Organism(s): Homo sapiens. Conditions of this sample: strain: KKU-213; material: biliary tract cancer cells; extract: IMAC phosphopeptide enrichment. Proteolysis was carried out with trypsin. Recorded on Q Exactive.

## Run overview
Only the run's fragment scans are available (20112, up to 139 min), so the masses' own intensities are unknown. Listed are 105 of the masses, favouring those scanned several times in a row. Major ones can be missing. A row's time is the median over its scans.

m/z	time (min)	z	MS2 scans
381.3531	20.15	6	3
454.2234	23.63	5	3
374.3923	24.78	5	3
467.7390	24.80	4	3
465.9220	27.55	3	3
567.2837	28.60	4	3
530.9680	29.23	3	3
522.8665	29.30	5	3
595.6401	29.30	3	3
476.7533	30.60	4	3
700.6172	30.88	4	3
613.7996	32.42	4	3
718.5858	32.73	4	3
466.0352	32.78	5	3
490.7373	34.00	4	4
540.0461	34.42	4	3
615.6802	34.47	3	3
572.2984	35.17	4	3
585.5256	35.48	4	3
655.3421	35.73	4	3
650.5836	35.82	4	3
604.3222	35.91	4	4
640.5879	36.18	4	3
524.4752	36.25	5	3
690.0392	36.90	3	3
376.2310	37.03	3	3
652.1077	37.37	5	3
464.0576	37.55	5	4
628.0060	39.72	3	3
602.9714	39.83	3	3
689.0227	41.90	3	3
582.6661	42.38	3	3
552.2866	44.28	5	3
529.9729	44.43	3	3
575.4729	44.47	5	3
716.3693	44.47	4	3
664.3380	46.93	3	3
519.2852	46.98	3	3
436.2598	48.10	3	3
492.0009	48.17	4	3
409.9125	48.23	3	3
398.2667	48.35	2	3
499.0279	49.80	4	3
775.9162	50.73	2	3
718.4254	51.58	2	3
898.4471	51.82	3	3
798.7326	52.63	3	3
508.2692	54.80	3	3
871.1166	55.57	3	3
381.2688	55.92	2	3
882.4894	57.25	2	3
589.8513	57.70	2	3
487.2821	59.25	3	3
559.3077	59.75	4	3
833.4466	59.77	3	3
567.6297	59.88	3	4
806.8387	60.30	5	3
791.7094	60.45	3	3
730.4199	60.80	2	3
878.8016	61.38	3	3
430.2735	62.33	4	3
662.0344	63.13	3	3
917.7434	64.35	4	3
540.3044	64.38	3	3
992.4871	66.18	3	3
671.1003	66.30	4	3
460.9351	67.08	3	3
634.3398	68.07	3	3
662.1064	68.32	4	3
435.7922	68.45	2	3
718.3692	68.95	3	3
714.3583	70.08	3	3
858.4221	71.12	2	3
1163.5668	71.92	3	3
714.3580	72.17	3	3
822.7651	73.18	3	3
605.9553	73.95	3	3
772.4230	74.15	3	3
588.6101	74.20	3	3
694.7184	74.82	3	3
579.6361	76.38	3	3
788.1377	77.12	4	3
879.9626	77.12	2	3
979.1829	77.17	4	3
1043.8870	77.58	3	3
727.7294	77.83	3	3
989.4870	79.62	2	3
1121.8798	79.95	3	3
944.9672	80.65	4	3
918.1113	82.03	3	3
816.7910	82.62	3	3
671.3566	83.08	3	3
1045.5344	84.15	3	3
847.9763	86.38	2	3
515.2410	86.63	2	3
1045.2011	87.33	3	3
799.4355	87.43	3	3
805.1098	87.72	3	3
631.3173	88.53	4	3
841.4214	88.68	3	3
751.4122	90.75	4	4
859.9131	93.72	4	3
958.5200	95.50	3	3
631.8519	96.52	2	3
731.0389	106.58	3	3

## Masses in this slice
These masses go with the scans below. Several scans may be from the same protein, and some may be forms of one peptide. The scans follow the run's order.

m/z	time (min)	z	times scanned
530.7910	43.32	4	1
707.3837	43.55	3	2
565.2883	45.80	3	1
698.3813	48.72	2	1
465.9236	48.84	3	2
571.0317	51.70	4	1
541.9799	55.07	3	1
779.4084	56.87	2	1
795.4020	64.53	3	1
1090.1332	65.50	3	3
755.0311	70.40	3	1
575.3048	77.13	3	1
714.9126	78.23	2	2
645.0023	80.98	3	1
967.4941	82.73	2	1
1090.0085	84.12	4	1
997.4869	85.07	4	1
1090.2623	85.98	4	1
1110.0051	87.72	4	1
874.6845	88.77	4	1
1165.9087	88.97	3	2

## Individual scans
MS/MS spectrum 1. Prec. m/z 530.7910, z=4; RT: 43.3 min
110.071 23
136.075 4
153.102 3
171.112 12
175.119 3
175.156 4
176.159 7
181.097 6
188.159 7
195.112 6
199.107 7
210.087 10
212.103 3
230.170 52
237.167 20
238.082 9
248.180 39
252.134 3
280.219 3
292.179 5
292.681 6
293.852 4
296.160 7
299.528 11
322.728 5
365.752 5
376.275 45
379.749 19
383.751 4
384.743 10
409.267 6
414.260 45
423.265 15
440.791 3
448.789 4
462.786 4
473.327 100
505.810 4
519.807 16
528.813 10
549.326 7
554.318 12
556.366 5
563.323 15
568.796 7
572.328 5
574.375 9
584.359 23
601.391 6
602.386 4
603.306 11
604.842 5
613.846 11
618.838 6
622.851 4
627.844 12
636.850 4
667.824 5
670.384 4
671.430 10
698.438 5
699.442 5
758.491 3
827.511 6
Peak labels:
mz,ion
171.112,internal PT-CO
181.097,internal PT-H2O
195.112,internal PP
199.107,internal PT
212.103,internal PN
230.170,whole tag
237.167,y2++
296.160,internal PPT
322.728,b2++
376.275,y1
379.749,b3++
384.743,y5++
414.260,b4-H3PO4++
462.786,b5-H3PO4++
473.327,y2
519.807,b6-H3PO4++
556.366,y3-H2O
563.323,b7-H3PO4++
568.796,b6++
574.375,y3
603.306,b7-H2O++
627.844,b8-H3PO4++
667.824,b8-H2O++
671.430,y4
758.491,b3
827.511,b4-H3PO4
Assignment: (+229.16)-K(+229.16)GNS(+79.97)PNSEPPTPK(+229.16)
Match confidence: 99%
From: Protein PRRC2A (PRRC2A, P48634)

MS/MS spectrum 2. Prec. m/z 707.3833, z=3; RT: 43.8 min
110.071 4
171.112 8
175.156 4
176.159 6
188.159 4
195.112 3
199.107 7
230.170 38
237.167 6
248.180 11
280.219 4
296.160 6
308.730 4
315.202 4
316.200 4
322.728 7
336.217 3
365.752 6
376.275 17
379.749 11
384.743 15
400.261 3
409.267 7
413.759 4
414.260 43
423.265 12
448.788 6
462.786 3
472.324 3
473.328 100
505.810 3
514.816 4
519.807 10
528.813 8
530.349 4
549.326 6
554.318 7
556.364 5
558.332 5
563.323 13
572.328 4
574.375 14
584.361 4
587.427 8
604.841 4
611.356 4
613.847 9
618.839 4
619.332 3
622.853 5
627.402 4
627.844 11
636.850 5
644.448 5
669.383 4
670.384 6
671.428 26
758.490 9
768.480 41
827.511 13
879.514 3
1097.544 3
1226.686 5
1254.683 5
Same neutral mass as scan 1, in a different charge state. The peaks in common include scan 1's b3, b3++, y1, y2, y2++, y3, y4 and y5++.
Peak labels:
mz,ion
171.112,internal PT-CO
195.112,internal PP
199.107,internal PT
230.170,whole tag
237.167,y2++
296.160,internal PPT
322.728,b2++
336.217,y4++
376.275,y1
379.749,b3++
384.743,y5++
414.260,b4-H3PO4++
462.786,b5-H3PO4++
473.328,y2
519.807,b6-H3PO4++
556.364,y3-H2O
563.323,b7-H3PO4++
574.375,y3
587.427,b1
627.844,b8-H3PO4++
644.448,b2
671.428,y4
758.490,b3
768.480,y5
827.511,b4-H3PO4
879.514,y6-H2O
1254.683,b8-H3PO4
Assignment: (+229.16)-K(+229.16)GNS(+79.97)PNSEPPTPK(+229.16)
Match confidence: 98%
From: Protein PRRC2A (PRRC2A, P48634)

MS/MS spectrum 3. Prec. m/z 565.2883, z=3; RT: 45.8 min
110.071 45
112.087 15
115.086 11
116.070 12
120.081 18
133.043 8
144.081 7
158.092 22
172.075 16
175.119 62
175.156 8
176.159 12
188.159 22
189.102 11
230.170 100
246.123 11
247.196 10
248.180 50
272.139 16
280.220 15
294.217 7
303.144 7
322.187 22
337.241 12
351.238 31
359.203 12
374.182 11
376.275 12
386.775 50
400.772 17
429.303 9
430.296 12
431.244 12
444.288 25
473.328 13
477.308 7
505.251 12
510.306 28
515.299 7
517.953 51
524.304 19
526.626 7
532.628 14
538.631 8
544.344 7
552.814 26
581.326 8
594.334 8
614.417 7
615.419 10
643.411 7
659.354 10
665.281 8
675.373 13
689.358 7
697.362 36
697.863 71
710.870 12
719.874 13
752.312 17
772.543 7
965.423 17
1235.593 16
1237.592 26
Peak labels:
mz,ion
112.087,Imm-R-NH3
120.081,Imm-F
133.043,Imm-C(cam)
158.092,y1-NH3
175.119,y1
230.170,whole tag
294.217,b1++
322.187,y2
351.238,b3++
400.772,b4++
444.288,b5++
515.299,b6-H2O++
524.304,b6++
532.628,p-H3PO4+++
552.814,b7++
594.334,b8-H3PO4++
Assignment: (+229.16)-K(+229.16)GGVSC(+57.02)GT(+79.97)SFR
Match confidence: 70%
Alternative assignments: (+229.16)-K(+229.16)GGVSC(+57.02)GTS(+79.97)FR - 25%
Localization is not certain.
From: Wings apart-like protein homolog (WAPL, Q7Z5K2)

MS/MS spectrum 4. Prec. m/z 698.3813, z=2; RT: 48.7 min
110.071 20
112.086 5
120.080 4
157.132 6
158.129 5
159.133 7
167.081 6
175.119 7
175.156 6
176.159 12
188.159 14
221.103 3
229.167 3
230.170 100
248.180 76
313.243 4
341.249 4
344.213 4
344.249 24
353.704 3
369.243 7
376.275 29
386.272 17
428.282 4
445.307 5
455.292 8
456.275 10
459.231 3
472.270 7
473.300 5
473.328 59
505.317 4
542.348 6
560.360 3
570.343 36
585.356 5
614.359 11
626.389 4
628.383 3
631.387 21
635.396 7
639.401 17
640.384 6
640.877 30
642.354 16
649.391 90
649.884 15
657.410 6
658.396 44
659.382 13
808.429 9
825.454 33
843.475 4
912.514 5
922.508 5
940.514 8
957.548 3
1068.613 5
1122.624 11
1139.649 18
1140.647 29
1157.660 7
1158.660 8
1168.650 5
Peak labels:
mz,ion
112.086,Imm-R-NH3
230.170,whole tag
376.275,y1
386.272,b1
445.307,a2
455.292,b2-H2O
456.275,b2-NH3
473.300,b2
473.328,y2
542.348,y3-H3PO4
631.387,a3
639.401,y4-H3PO4
642.354,b3-NH3
649.391,p-H3PO4++
659.382,b3
825.454,b5-H3PO4
912.514,y6-H3PO4
922.508,b6-H3PO4
Assignment: (+229.16)-RSWPS(+79.97)PK(+229.16)
Match confidence: 99%
From: Protein PRRC2A (PRRC2A, P48634)

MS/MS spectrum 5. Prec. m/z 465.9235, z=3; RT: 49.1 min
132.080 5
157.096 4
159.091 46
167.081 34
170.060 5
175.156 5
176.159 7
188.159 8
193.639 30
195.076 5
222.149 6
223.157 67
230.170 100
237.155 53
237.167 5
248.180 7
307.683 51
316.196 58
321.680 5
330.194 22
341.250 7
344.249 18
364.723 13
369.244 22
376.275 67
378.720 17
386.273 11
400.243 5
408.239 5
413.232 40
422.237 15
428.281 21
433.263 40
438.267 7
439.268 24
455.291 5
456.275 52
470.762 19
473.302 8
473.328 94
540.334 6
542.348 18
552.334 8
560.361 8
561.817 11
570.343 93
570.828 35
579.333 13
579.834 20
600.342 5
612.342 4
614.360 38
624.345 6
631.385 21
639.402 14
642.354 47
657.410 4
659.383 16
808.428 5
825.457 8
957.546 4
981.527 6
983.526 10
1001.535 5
Same neutral mass as scan 4, in a different charge state and at about the same time. Recurring here: scan 4's b1, b2, b3, y1 and y2.
Peak labels:
mz,ion
159.091,Imm-W
193.639,b1++
230.170,whole tag
237.155,b2++
237.167,y2++
321.680,b3-NH3++
330.194,b3++
376.275,y1
378.720,b4++
386.273,b1
413.232,b5-H3PO4++
433.263,p-H3PO4+++
455.291,b2-H2O
456.275,b2-NH3
473.302,b2
473.328,y2
542.348,y3-H3PO4
631.385,a3
639.402,y4-H3PO4
642.354,b3-NH3
659.383,b3
825.457,b5-H3PO4
Assignment: (+229.16)-RSWPS(+79.97)PK(+229.16)
Match confidence: 99%
From: Protein PRRC2A (PRRC2A, P48634)

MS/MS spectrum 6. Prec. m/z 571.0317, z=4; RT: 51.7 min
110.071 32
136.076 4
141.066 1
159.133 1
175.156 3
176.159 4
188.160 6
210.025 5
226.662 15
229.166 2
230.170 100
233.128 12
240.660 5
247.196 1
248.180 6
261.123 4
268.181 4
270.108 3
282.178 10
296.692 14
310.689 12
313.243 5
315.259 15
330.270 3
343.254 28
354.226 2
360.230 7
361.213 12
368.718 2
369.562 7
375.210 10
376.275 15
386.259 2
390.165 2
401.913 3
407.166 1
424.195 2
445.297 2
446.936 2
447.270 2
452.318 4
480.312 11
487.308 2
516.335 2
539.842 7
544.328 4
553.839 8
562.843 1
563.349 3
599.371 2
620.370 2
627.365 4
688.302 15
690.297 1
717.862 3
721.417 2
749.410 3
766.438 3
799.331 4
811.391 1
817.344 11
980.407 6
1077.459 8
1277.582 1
Peak labels:
mz,ion
110.071,Imm-H
136.076,Imm-Y
230.170,whole tag
233.128,internal PY-CO
240.660,b2++
261.123,internal PY
282.178,b3-H3PO4++
310.689,b4-H3PO4++
315.259,a1
343.254,b1
375.210,b5-H3PO4++
376.275,y1
424.195,b5++
452.318,a2
480.312,b2
487.308,internal EK(+229.16)
544.328,internal GEK(+229.16)
553.839,b6-H3PO4++
563.349,b3-H3PO4
620.370,b4-H3PO4
717.862,y7++
749.410,b5-H3PO4
799.331,y4-H2O
817.344,y4
980.407,y5
1077.459,y6
Assignment: (+229.16)-IHT(+79.97)GEK(+229.16)PYS(+79.97)C(+57.02)NK(+229.16)
Match confidence: 75%
Alternative assignments: (+229.16)-IHT(+79.97)GEK(+229.16)PY(+79.97)SC(+57.02)NK(+229.16) - 25%
Localization is not certain.
From: Zinc finger protein 528 (ZNF528, Q3MIS6)

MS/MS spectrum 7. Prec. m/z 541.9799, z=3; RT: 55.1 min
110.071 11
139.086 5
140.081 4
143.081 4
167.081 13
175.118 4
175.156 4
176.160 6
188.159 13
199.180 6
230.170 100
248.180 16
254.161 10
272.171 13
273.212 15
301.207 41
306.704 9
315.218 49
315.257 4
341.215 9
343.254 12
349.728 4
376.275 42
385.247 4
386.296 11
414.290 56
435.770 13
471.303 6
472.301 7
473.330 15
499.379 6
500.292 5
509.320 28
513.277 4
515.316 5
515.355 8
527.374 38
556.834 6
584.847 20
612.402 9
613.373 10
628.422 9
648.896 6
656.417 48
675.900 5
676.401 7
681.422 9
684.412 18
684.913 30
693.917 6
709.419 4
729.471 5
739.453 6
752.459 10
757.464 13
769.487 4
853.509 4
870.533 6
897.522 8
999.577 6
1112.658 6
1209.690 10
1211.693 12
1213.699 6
Peak labels:
mz,ion
230.170,whole tag
254.161,internal PR
273.212,a1
301.207,b1
306.704,y3-NH3++
315.218,y3++
349.728,y4-H3PO4++
376.275,y1
385.247,y5-H3PO4++
386.296,a2
414.290,b2
435.770,y6-H3PO4++
499.379,a3
500.292,y7-H3PO4++
509.320,p-H3PO4+++
515.355,y2-NH3
527.374,b3
556.834,y8-H3PO4++
612.402,y3-NH3
613.373,y9-H3PO4++
628.422,a4
656.417,b4
729.471,a5
739.453,b5-H2O
757.464,b5
769.487,y5-H3PO4
870.533,y6-H3PO4
897.522,b7-H3PO4
999.577,y7-H3PO4
1112.658,y8-H3PO4
Assignment: (+229.16)-ALLETAS(+79.97)PRK(+229.16)
Match confidence: 99%
From: Centromere protein T (CENPT, Q96BT3)

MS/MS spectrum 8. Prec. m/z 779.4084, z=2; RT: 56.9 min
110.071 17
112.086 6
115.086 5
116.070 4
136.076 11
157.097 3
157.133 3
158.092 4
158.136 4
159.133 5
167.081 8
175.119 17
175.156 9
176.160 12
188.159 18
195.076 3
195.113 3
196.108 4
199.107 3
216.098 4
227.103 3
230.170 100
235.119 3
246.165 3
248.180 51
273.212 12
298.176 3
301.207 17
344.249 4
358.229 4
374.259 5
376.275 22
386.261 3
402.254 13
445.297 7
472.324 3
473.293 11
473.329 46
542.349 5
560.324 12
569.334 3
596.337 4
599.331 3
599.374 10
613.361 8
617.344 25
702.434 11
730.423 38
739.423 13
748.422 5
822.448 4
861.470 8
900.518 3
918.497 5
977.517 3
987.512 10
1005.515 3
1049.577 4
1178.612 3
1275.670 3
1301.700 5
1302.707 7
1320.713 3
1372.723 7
Peak labels:
mz,ion
216.098,internal ASG
230.170,whole tag
273.212,a1
301.207,b1
374.259,a2
376.275,y1
402.254,b2
445.297,a3
473.293,b3
473.329,y2
542.349,y3-H3PO4
560.324,b4
599.331,b5-H2O
599.374,y4-H3PO4
617.344,b5
702.434,a6
730.423,b6
861.470,b7
900.518,y7-H3PO4
918.497,b8
987.512,b9-H3PO4
Assignment: (+229.16)-ATASGIMGS(+79.97)PK(+229.16)
Match confidence: 99%
From: Protein MCM10 homolog (MCM10, Q7L590)

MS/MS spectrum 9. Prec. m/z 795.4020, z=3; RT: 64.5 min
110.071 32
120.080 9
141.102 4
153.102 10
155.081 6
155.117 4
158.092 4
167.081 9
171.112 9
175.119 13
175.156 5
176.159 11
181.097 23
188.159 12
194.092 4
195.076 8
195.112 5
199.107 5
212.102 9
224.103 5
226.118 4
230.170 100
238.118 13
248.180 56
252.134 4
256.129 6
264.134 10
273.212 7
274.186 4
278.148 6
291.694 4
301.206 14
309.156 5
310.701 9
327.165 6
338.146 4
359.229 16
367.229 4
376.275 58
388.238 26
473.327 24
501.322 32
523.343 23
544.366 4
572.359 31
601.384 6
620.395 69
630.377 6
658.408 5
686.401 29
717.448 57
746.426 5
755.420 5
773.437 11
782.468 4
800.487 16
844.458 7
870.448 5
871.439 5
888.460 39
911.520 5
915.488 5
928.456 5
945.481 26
Peak labels:
mz,ion
120.080,Imm-F
155.081,internal GP
171.112,internal PT-CO
181.097,internal PT-H2O
195.112,internal PP
199.107,internal PT
230.170,whole tag
238.118,internal GPT-H2O
256.129,internal GPT
273.212,a1
301.206,b1
310.701,y3++
327.165,internal GPTA
359.229,y4++
376.275,y1
388.238,b2
473.327,a3
501.322,b3
523.343,y2
544.366,a4
572.359,b4
620.395,y3
658.408,a5
686.401,b5
717.448,y4
755.420,b6-H2O
773.437,b6
800.487,y5-H3PO4
870.448,b7-H2O
871.439,b7-NH3
888.460,b7
928.456,b8-NH3
945.481,b8
Assignment: (+229.16)-ASIANSDGPTAGSQT(+79.97)PPFK(+229.16)
Match confidence: 90%
From: Phosphatase and actin regulator 2 (PHACTR2, O75167)

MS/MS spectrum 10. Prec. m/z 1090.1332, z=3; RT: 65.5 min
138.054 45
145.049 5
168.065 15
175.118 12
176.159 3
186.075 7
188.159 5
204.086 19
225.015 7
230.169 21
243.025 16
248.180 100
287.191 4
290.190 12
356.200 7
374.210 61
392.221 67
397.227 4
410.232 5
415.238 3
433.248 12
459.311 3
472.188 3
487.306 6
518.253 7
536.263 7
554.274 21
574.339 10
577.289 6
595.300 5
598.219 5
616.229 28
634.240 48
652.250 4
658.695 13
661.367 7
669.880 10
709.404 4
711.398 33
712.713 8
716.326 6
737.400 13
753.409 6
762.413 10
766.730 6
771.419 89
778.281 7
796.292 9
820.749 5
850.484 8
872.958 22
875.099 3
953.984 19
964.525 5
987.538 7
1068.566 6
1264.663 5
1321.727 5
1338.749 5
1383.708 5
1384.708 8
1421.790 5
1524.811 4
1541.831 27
Peak labels:
mz,ion
175.118,y1
230.169,whole tag
415.238,y4-NH3
953.984,y18++
1068.566,y10
1264.663,y12
Assignment: (+229.16)-DS(+79.97)S(+79.97)EEHAGC(+57.02)PARGTC(+57.02)PVFLAM(+15.99)SAGTVR
Match confidence: 50%
From: Isoform 2 of Guanine nucleotide exchange factor for Rab-3A (RAB3IL1, Q8TBN0-2), if the peptide is right

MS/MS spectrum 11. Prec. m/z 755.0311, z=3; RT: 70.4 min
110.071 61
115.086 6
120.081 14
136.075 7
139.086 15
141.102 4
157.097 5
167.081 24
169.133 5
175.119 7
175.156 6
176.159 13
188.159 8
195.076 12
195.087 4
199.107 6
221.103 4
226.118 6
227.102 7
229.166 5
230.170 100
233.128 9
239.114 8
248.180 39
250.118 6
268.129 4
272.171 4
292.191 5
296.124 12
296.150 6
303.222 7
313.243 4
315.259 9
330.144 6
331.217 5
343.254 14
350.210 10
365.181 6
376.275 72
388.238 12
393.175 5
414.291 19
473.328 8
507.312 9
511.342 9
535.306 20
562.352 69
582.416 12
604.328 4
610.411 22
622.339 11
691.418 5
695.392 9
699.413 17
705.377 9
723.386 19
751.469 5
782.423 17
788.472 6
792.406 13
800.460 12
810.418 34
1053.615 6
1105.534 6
Peak labels:
mz,ion
110.071,Imm-H
120.081,Imm-F
136.075,Imm-Y
199.107,internal PE-CO
221.103,internal TH-H2O
227.102,internal PE
230.170,whole tag
239.114,internal TH
303.222,a1
331.217,b1
350.210,y3++
376.275,y1
388.238,b2
393.175,internal GFST
507.312,a3
535.306,b3
562.352,y2
604.328,b4-H2O
622.339,b4
695.392,a5
699.413,y3
705.377,b5-H2O
723.386,b5
782.423,a6
792.406,b6-H2O
800.460,y4
810.418,b6
1105.534,b9-H3PO4
Assignment: (+229.16)-TGFSTSPES(+79.97)PYTHWK(+229.16)
Match confidence: 75%
Alternative assignments: (+229.16)-TGFSTSPESPY(+79.97)THWK(+229.16) - 20%
Localization is not certain.
From: Protein arginine N-methyltransferase 1 (PRMT1, Q99873)

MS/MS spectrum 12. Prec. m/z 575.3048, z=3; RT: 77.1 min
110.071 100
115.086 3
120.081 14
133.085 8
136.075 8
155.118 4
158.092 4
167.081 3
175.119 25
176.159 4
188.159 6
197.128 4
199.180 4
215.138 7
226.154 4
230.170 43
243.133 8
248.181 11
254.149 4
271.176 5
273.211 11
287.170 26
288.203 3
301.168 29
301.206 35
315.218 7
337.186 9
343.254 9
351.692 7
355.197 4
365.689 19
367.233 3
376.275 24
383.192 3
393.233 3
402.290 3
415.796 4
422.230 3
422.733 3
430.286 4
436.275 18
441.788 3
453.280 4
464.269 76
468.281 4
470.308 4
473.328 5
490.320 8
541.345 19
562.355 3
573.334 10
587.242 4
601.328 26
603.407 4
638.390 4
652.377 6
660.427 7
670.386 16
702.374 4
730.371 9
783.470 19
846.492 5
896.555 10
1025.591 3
Peak labels:
mz,ion
110.071,Imm-H
136.075,Imm-Y
158.092,y1-NH3
175.119,y1
215.138,internal EL-CO
230.170,whole tag
243.133,internal EL
271.176,y2-NH3
273.211,a1
288.203,y2
301.168,b3++
301.206,b1
365.689,b4++
422.230,b5++
436.275,a2
464.269,b2
470.308,y4-H3PO4
541.345,y5-H3PO4
573.334,a3
601.328,b3
670.386,y6-H3PO4
702.374,a4
730.371,b4
783.470,y7-H3PO4
896.555,y8-H3PO4
1025.591,y9-H3PO4
Assignment: (+229.16)-AYHELLEAS(+79.97)LLR
Match confidence: 99%
From: Calcineurin-binding protein cabin-1 (CABIN1, Q9Y6J0)

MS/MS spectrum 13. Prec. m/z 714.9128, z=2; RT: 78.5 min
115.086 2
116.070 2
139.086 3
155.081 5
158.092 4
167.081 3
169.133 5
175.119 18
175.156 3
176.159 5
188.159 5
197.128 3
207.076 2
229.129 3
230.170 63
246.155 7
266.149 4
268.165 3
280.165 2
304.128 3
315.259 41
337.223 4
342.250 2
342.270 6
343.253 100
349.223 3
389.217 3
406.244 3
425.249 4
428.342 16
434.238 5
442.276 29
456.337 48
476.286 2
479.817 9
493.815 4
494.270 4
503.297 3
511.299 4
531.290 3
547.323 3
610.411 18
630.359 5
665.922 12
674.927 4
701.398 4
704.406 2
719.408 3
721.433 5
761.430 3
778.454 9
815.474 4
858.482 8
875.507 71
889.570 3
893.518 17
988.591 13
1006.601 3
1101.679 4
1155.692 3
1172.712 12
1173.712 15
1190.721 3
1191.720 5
Peak labels:
mz,ion
155.081,internal PG
158.092,y1-NH3
169.133,internal PV-CO
175.119,y1
197.128,internal PV
229.129,y2-NH3
230.170,whole tag
246.155,y2
268.165,internal IPG
315.259,a1
343.253,b1
425.249,y4-NH3
428.342,a2
442.276,y4
456.337,b2
511.299,y5-H3PO4
610.411,b4
665.922,p-H3PO4++
721.433,y7-H3PO4
778.454,y8-H3PO4
875.507,y9-H3PO4
889.570,b7-H3PO4
988.591,y10-H3PO4
Assignment: (+229.16)-LIPGPLS(+79.97)PVAR
Match confidence: 99%
From: Protein PRRC2A (PRRC2A, P48634)

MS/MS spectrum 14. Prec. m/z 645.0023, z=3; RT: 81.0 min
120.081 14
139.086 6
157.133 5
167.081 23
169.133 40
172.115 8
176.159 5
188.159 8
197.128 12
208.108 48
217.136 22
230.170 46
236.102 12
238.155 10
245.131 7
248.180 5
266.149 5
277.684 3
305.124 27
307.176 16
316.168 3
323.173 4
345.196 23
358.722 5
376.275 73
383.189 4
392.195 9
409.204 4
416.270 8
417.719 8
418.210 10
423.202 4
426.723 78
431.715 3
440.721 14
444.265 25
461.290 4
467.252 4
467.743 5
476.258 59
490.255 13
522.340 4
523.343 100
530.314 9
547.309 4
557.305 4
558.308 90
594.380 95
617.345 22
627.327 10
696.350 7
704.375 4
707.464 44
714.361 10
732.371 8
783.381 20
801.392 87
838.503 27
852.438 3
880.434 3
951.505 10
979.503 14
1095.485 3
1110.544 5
Peak labels:
mz,ion
120.081,Imm-F
169.133,internal PV-CO
197.128,internal PV
217.136,internal ML-CO
230.170,whole tag
245.131,internal ML
316.168,internal MLA
345.196,b1
376.275,y1
416.270,a2
444.265,b2
523.343,y2
530.314,a3
558.308,b3
594.380,y3
627.327,b4-H2O
704.375,a5
707.464,y4
714.361,b5-H2O
732.371,b5
801.392,b6-H3PO4
838.503,y5
1095.485,b8
Assignment: (+229.16)-DVNSSS(+79.97)PVMLAFK(+229.16)
Match confidence: 98%
From: Translin-associated protein X (TSNAX, Q99598)

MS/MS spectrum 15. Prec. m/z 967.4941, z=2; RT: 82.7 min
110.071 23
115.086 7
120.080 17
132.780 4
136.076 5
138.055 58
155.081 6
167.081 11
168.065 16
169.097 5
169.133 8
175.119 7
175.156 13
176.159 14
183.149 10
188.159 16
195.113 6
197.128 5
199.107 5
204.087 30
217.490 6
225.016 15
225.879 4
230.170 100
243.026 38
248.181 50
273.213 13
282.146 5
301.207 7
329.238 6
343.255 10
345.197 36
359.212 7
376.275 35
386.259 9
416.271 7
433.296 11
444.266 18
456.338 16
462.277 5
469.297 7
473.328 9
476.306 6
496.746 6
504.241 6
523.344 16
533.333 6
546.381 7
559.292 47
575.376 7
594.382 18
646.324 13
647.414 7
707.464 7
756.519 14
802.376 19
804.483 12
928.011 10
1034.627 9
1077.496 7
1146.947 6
Compared with scan 14, the neutral mass is about 0.99 Da heavier. Shared peaks include that scan's b1, b2, y1, y2, y3 and y4. Shifted by that mass: scan 14's b3 to 559.292.
Peak labels:
mz,ion
120.080,Imm-F
230.170,whole tag
345.197,b1
376.275,y1
416.271,a2
444.266,b2
523.344,y2
559.292,b3
594.382,y3
707.464,y4
802.376,b6-H3PO4
1034.627,y7
Assignment: (+229.16)-DVN(+0.98)S(+79.97)SSPVMLAFK(+229.16)
Match confidence: 90%
From: Translin-associated protein X (TSNAX, Q99598)

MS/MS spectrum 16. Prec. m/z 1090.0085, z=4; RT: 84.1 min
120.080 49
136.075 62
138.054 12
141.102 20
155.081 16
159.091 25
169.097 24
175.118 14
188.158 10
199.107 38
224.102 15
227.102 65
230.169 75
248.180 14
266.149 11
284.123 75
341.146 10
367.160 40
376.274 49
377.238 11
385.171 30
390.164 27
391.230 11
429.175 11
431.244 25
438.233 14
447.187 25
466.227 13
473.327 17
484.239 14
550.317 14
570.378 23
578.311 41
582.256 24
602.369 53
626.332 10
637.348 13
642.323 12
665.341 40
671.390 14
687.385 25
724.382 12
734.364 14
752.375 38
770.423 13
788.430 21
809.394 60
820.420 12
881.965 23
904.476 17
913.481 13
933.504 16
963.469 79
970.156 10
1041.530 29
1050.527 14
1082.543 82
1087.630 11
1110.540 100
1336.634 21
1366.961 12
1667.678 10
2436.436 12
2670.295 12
Peak labels:
mz,ion
120.080,Imm-F
136.075,Imm-Y
141.102,internal PA-CO
155.081,internal GP
159.091,Imm-W
169.097,internal PA
199.107,internal PT
227.102,internal PE
230.169,whole tag
284.123,internal PAD
376.274,y1
385.171,internal PADT
390.164,internal PEY
431.244,b2
447.187,internal PEYG
484.239,y6++
550.317,a3
578.311,b3
602.369,y3
637.348,a4
665.341,b4
671.390,y4-H3PO4
724.382,a5
734.364,b5-H2O
752.375,b5
809.394,b6
963.469,b8
1082.543,a9
1110.540,b9
1336.634,b11
Assignment: (+229.16)-SNFSSGPGFPEYGYPADTVWPAM(+15.99)EQVSSRPTS(+79.97)PEK(+229.16)
Match confidence: 85%
From: Protein transport protein Sec16A (SEC16A, O15027)

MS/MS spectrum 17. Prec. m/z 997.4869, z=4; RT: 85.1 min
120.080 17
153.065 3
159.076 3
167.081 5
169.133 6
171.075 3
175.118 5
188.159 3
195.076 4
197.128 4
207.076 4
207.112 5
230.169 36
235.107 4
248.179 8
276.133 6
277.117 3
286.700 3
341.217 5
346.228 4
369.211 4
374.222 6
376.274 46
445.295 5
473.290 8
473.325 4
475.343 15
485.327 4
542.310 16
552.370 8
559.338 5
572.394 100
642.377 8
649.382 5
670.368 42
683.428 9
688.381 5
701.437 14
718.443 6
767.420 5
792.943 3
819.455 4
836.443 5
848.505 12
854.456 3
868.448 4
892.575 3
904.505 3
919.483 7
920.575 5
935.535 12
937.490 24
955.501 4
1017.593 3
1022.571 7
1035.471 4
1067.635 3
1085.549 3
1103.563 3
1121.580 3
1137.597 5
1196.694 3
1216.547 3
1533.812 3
Peak labels:
mz,ion
120.080,Imm-F
159.076,internal TG
169.133,internal PV-CO
197.128,internal PV
207.112,internal SF-CO
230.169,whole tag
235.107,internal SF
276.133,internal FQ
277.117,internal FE
286.700,y3++
346.228,a2
369.211,internal PTGI
374.222,b2
376.274,y1
445.295,a3
473.290,b3
475.343,y2
542.310,b4-H3PO4
552.370,internal PPK(+229.16)
572.394,y3
670.368,b5-H3PO4
683.428,y4-H2O
701.437,y4
767.420,b6-H3PO4
848.505,y5
854.456,b7-H3PO4
935.535,y6
955.501,b8-H3PO4
1022.571,y7
1035.471,b8-H2O
Assignment: (+229.16)-GSVS(+79.97)QPSTPS(+79.97)PPK(+229.16)PTGIFQTS(+79.97)ANSSFEPVK(+229.16)
Match confidence: 15%
Alternative assignments: (+229.16)-GSVS(+79.97)QPSTPS(+79.97)PPK(+229.16)PT(+79.97)GIFQTSANSSFEPVK(+229.16) - 10%; (+229.16)-GSVS(+79.97)QPSTPS(+79.97)PPK(+229.16)PTGIFQT(+79.97)SANSSFEPVK(+229.16) - 10%; (+229.16)-GSVSQPST(+79.97)PS(+79.97)PPK(+229.16)PTGIFQTS(+79.97)ANSSFEPVK(+229.16) - 5%
Localization is not certain.
From: Protein transport protein Sec16A (SEC16A, O15027), if the peptide is right

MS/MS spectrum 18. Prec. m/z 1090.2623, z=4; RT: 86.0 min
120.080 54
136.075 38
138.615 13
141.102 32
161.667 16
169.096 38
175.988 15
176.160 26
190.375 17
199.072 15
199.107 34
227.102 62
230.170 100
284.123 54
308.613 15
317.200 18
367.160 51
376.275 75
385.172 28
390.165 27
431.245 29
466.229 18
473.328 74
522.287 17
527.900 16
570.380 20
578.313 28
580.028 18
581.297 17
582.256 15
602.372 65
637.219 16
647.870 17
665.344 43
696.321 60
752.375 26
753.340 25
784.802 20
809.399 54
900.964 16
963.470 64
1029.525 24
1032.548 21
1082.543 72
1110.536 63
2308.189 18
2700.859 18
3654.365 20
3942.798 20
Peak labels:
mz,ion
120.080,Imm-F
136.075,Imm-Y
230.170,whole tag
284.123,internal PAD
317.200,b1
376.275,y1
385.172,internal PADT
390.165,internal PEY
431.245,b2
578.313,b3
602.372,y3
665.344,b4
752.375,b5
809.399,b6
963.470,b8
1082.543,a9
1110.536,b9
3942.798,y34-H3PO4
Assignment: (+229.16)-SNFSSGPGFPEYGYPADTVWPAM(+15.99)EQVSSRPTS(+79.97)PEK(+229.16) at M+1
Match confidence: 60%
Alternative assignments: (+229.16)-SNFSSGPGFPEY(+79.97)GYPADTVWPAM(+15.99)EQVSSRPTSPEK(+229.16) at M+1 - 5%; (+229.16)-SNFSSGPGFPEYGYPADTVWPAM(+15.99)EQVSSRPT(+79.97)SPEK(+229.16) at M+1 - 5%; (+229.16)-SNFSSGPGFPEYGY(+79.97)PADTVWPAM(+15.99)EQVSSRPTSPEK(+229.16) at M+1 - 5%
Localization is not certain.
From: Protein transport protein Sec16A (SEC16A, O15027), if the peptide is right

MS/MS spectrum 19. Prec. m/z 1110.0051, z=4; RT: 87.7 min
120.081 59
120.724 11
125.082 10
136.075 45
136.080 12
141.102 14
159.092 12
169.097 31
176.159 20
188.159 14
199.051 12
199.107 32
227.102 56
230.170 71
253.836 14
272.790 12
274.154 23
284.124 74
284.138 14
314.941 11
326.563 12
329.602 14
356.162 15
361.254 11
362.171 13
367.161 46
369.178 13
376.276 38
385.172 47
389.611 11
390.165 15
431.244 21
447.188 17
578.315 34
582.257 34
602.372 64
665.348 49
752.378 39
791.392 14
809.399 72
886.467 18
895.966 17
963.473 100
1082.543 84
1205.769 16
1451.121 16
Peak labels:
mz,ion
120.081,Imm-F
136.075,Imm-Y
159.092,Imm-W
230.170,whole tag
284.124,internal PAD
376.276,y1
385.172,internal PADT
390.165,internal PEY
431.244,b2
447.188,internal PEYG
578.315,b3
602.372,y3
665.348,b4
752.378,b5
791.392,b6-H2O
809.399,b6
963.473,b8
Assignment: (+229.16)-SNFSSGPGFPEYGYPADTVWPAM(+15.99)EQVS(+79.97)SRPTS(+79.97)PEK(+229.16)
Match confidence: 10%
Alternative assignments: (+229.16)-SNFSSGPGFPEYGYPADTVWPAM(+15.99)EQVSS(+79.97)RPTS(+79.97)PEK(+229.16) - 10%; (+229.16)-SNFSSGPGFPEY(+79.97)GYPADTVWPAM(+15.99)EQVSSRPTS(+79.97)PEK(+229.16) - 10%; (+229.16)-SNFSSGPGFPEYGYPADTVWPAM(+15.99)EQVSSRPT(+79.97)S(+79.97)PEK(+229.16) - 5%
Localization is not certain.
From: Protein transport protein Sec16A (SEC16A, O15027), if the peptide is right

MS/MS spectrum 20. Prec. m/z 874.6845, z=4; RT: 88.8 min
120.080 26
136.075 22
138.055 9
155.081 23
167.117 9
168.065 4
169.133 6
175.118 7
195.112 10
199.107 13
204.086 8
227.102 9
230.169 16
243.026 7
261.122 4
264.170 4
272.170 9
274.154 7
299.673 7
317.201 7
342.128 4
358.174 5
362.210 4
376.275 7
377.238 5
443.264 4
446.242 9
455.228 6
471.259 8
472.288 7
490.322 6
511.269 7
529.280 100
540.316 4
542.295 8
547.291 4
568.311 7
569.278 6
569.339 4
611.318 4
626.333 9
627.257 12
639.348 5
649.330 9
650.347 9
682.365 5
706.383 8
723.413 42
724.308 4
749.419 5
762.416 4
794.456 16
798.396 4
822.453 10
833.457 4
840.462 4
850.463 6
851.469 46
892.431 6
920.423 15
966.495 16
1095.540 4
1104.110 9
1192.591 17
Peak labels:
mz,ion
120.080,Imm-F
136.075,Imm-Y
155.081,internal PG
167.117,internal PP-CO
175.118,y1
195.112,internal PP
199.107,internal TP
227.102,internal PE
230.169,whole tag
261.122,internal YP
317.201,b1
342.128,internal PEN(+0.98)
362.210,y7++
446.242,b2
472.288,y4
529.280,b3-H2O
547.291,b3
569.339,y5
626.333,b4-H2O
706.383,y7-NH3
723.413,y7
794.456,y8
822.453,b6-H2O
833.457,y9-H2O
840.462,b6
851.469,y9
966.495,y10
1095.540,y11
1192.591,y12
Assignment: (+229.16)-SETPPVPPPPPY(+79.97)LASYPGFPEN(+0.98)GAPGPPISR
Match confidence: 90%
From: Protein PRRC2A (PRRC2A, P48634)

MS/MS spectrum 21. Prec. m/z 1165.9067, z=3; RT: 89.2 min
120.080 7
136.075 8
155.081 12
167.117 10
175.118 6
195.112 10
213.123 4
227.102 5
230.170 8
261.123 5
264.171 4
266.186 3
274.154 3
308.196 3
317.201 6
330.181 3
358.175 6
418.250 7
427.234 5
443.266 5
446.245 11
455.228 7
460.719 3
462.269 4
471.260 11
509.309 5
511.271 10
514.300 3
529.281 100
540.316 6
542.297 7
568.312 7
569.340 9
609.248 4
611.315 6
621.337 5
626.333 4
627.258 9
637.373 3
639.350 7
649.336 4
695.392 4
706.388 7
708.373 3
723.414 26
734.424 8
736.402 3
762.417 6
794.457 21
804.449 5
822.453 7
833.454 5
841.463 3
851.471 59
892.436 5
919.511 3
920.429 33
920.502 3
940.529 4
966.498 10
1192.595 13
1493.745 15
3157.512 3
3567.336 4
The same neutral mass as scan 20, at another charge and at about the same time. A modification may sit on another residue here, which would move the fragments between the two sites. The peaks in common include scan 20's b2, y1, y5, y7, y8, y9, y10 and y12.
Peak labels:
mz,ion
120.080,Imm-F
136.075,Imm-Y
155.081,internal PG
167.117,internal PP-CO
175.118,y1
195.112,internal PP
227.102,internal PE
230.170,whole tag
261.123,internal PY
308.196,internal PPI
317.201,b1
358.175,internal PPY
418.250,a2
446.245,b2
455.228,internal PPPY
462.269,internal PGPPI
471.260,internal PPYL
529.281,b3-H3PO4
542.297,internal PPYLA
568.312,internal PPPYL
569.340,y5
609.248,b3-H2O
626.333,b4-H3PO4
627.258,b3
639.350,internal PPPYLA
649.336,internal PPPPPY
706.388,y7-NH3
723.414,y7
794.457,y8
822.453,b6-H3PO4
833.454,y9-H2O
851.471,y9
892.436,a6
919.511,b7-H3PO4
920.429,b6
966.498,y10
1192.595,y12
1493.745,y15
Assignment: (+229.16)-SET(+79.97)PPVPPPPPYLASYPGFPEN(+0.98)GAPGPPISR
Match confidence: 90%
From: Protein PRRC2A (PRRC2A, P48634)

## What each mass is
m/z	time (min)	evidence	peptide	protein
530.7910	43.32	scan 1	(+229.16)-K(+229.16)GNS(+79.97)PNSEPPTPK(+229.16)	PRRC2A
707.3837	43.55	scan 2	(+229.16)-K(+229.16)GNS(+79.97)PNSEPPTPK(+229.16)	PRRC2A
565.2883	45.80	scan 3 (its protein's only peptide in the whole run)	(+229.16)-K(+229.16)GGVSC(+57.02)GT(+79.97)SFR (site uncertain)	WAPL (rests on one peptide)
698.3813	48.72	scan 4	(+229.16)-RSWPS(+79.97)PK(+229.16)	PRRC2A
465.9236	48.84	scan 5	(+229.16)-RSWPS(+79.97)PK(+229.16)	PRRC2A
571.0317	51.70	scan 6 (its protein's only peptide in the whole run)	(+229.16)-IHT(+79.97)GEK(+229.16)PYS(+79.97)C(+57.02)NK(+229.16) (site uncertain)	ZNF528 (rests on one peptide)
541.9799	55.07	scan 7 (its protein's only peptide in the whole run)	(+229.16)-ALLETAS(+79.97)PRK(+229.16)	CENPT (rests on one peptide)
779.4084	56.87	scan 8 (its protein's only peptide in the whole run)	(+229.16)-ATASGIMGS(+79.97)PK(+229.16)	MCM10 (rests on one peptide)
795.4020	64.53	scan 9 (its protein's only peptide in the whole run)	(+229.16)-ASIANSDGPTAGSQT(+79.97)PPFK(+229.16)	PHACTR2 (rests on one peptide)
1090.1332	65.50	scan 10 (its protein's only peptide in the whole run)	(+229.16)-DS(+79.97)S(+79.97)EEHAGC(+57.02)PARGTC(+57.02)PVFLAM(+15.99)SAGTVR (only a guess)	RAB3IL1, if the peptide is right (rests on one peptide)
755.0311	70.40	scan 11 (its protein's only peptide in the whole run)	(+229.16)-TGFSTSPES(+79.97)PYTHWK(+229.16) (site uncertain)	PRMT1 (rests on one peptide)
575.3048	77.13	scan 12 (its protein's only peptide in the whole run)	(+229.16)-AYHELLEAS(+79.97)LLR	CABIN1 (rests on one peptide)
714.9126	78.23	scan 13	(+229.16)-LIPGPLS(+79.97)PVAR	PRRC2A
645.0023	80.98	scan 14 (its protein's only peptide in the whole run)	(+229.16)-DVNSSS(+79.97)PVMLAFK(+229.16)	TSNAX (rests on one peptide)
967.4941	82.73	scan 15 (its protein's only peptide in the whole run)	(+229.16)-DVN(+0.98)S(+79.97)SSPVMLAFK(+229.16)	TSNAX (rests on one peptide)
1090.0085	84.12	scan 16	(+229.16)-SNFSSGPGFPEYGYPADTVWPAM(+15.99)EQVSSRPTS(+79.97)PEK(+229.16)	SEC16A
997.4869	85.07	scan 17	(+229.16)-GSVS(+79.97)QPSTPS(+79.97)PPK(+229.16)PTGIFQTS(+79.97)ANSSFEPVK(+229.16) (only a guess)	SEC16A, if the peptide is right
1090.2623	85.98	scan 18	(+229.16)-SNFSSGPGFPEYGYPADTVWPAM(+15.99)EQVSSRPTS(+79.97)PEK(+229.16) at M+1 (uncertain)	SEC16A, if the peptide is right
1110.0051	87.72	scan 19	(+229.16)-SNFSSGPGFPEYGYPADTVWPAM(+15.99)EQVS(+79.97)SRPTS(+79.97)PEK(+229.16) (only a guess)	SEC16A, if the peptide is right
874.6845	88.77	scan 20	(+229.16)-SETPPVPPPPPY(+79.97)LASYPGFPEN(+0.98)GAPGPPISR	PRRC2A
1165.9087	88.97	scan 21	(+229.16)-SET(+79.97)PPVPPPPPYLASYPGFPEN(+0.98)GAPGPPISR	PRRC2A

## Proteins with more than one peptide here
- Scans 1, 2, 4, 5, 13, 20 and 21: 4 peptides of Protein PRRC2A (PRRC2A, P48634). These scans cover residues 377-389, 823-853, 1213-1223 and 1431-1437 of its 2157 residues.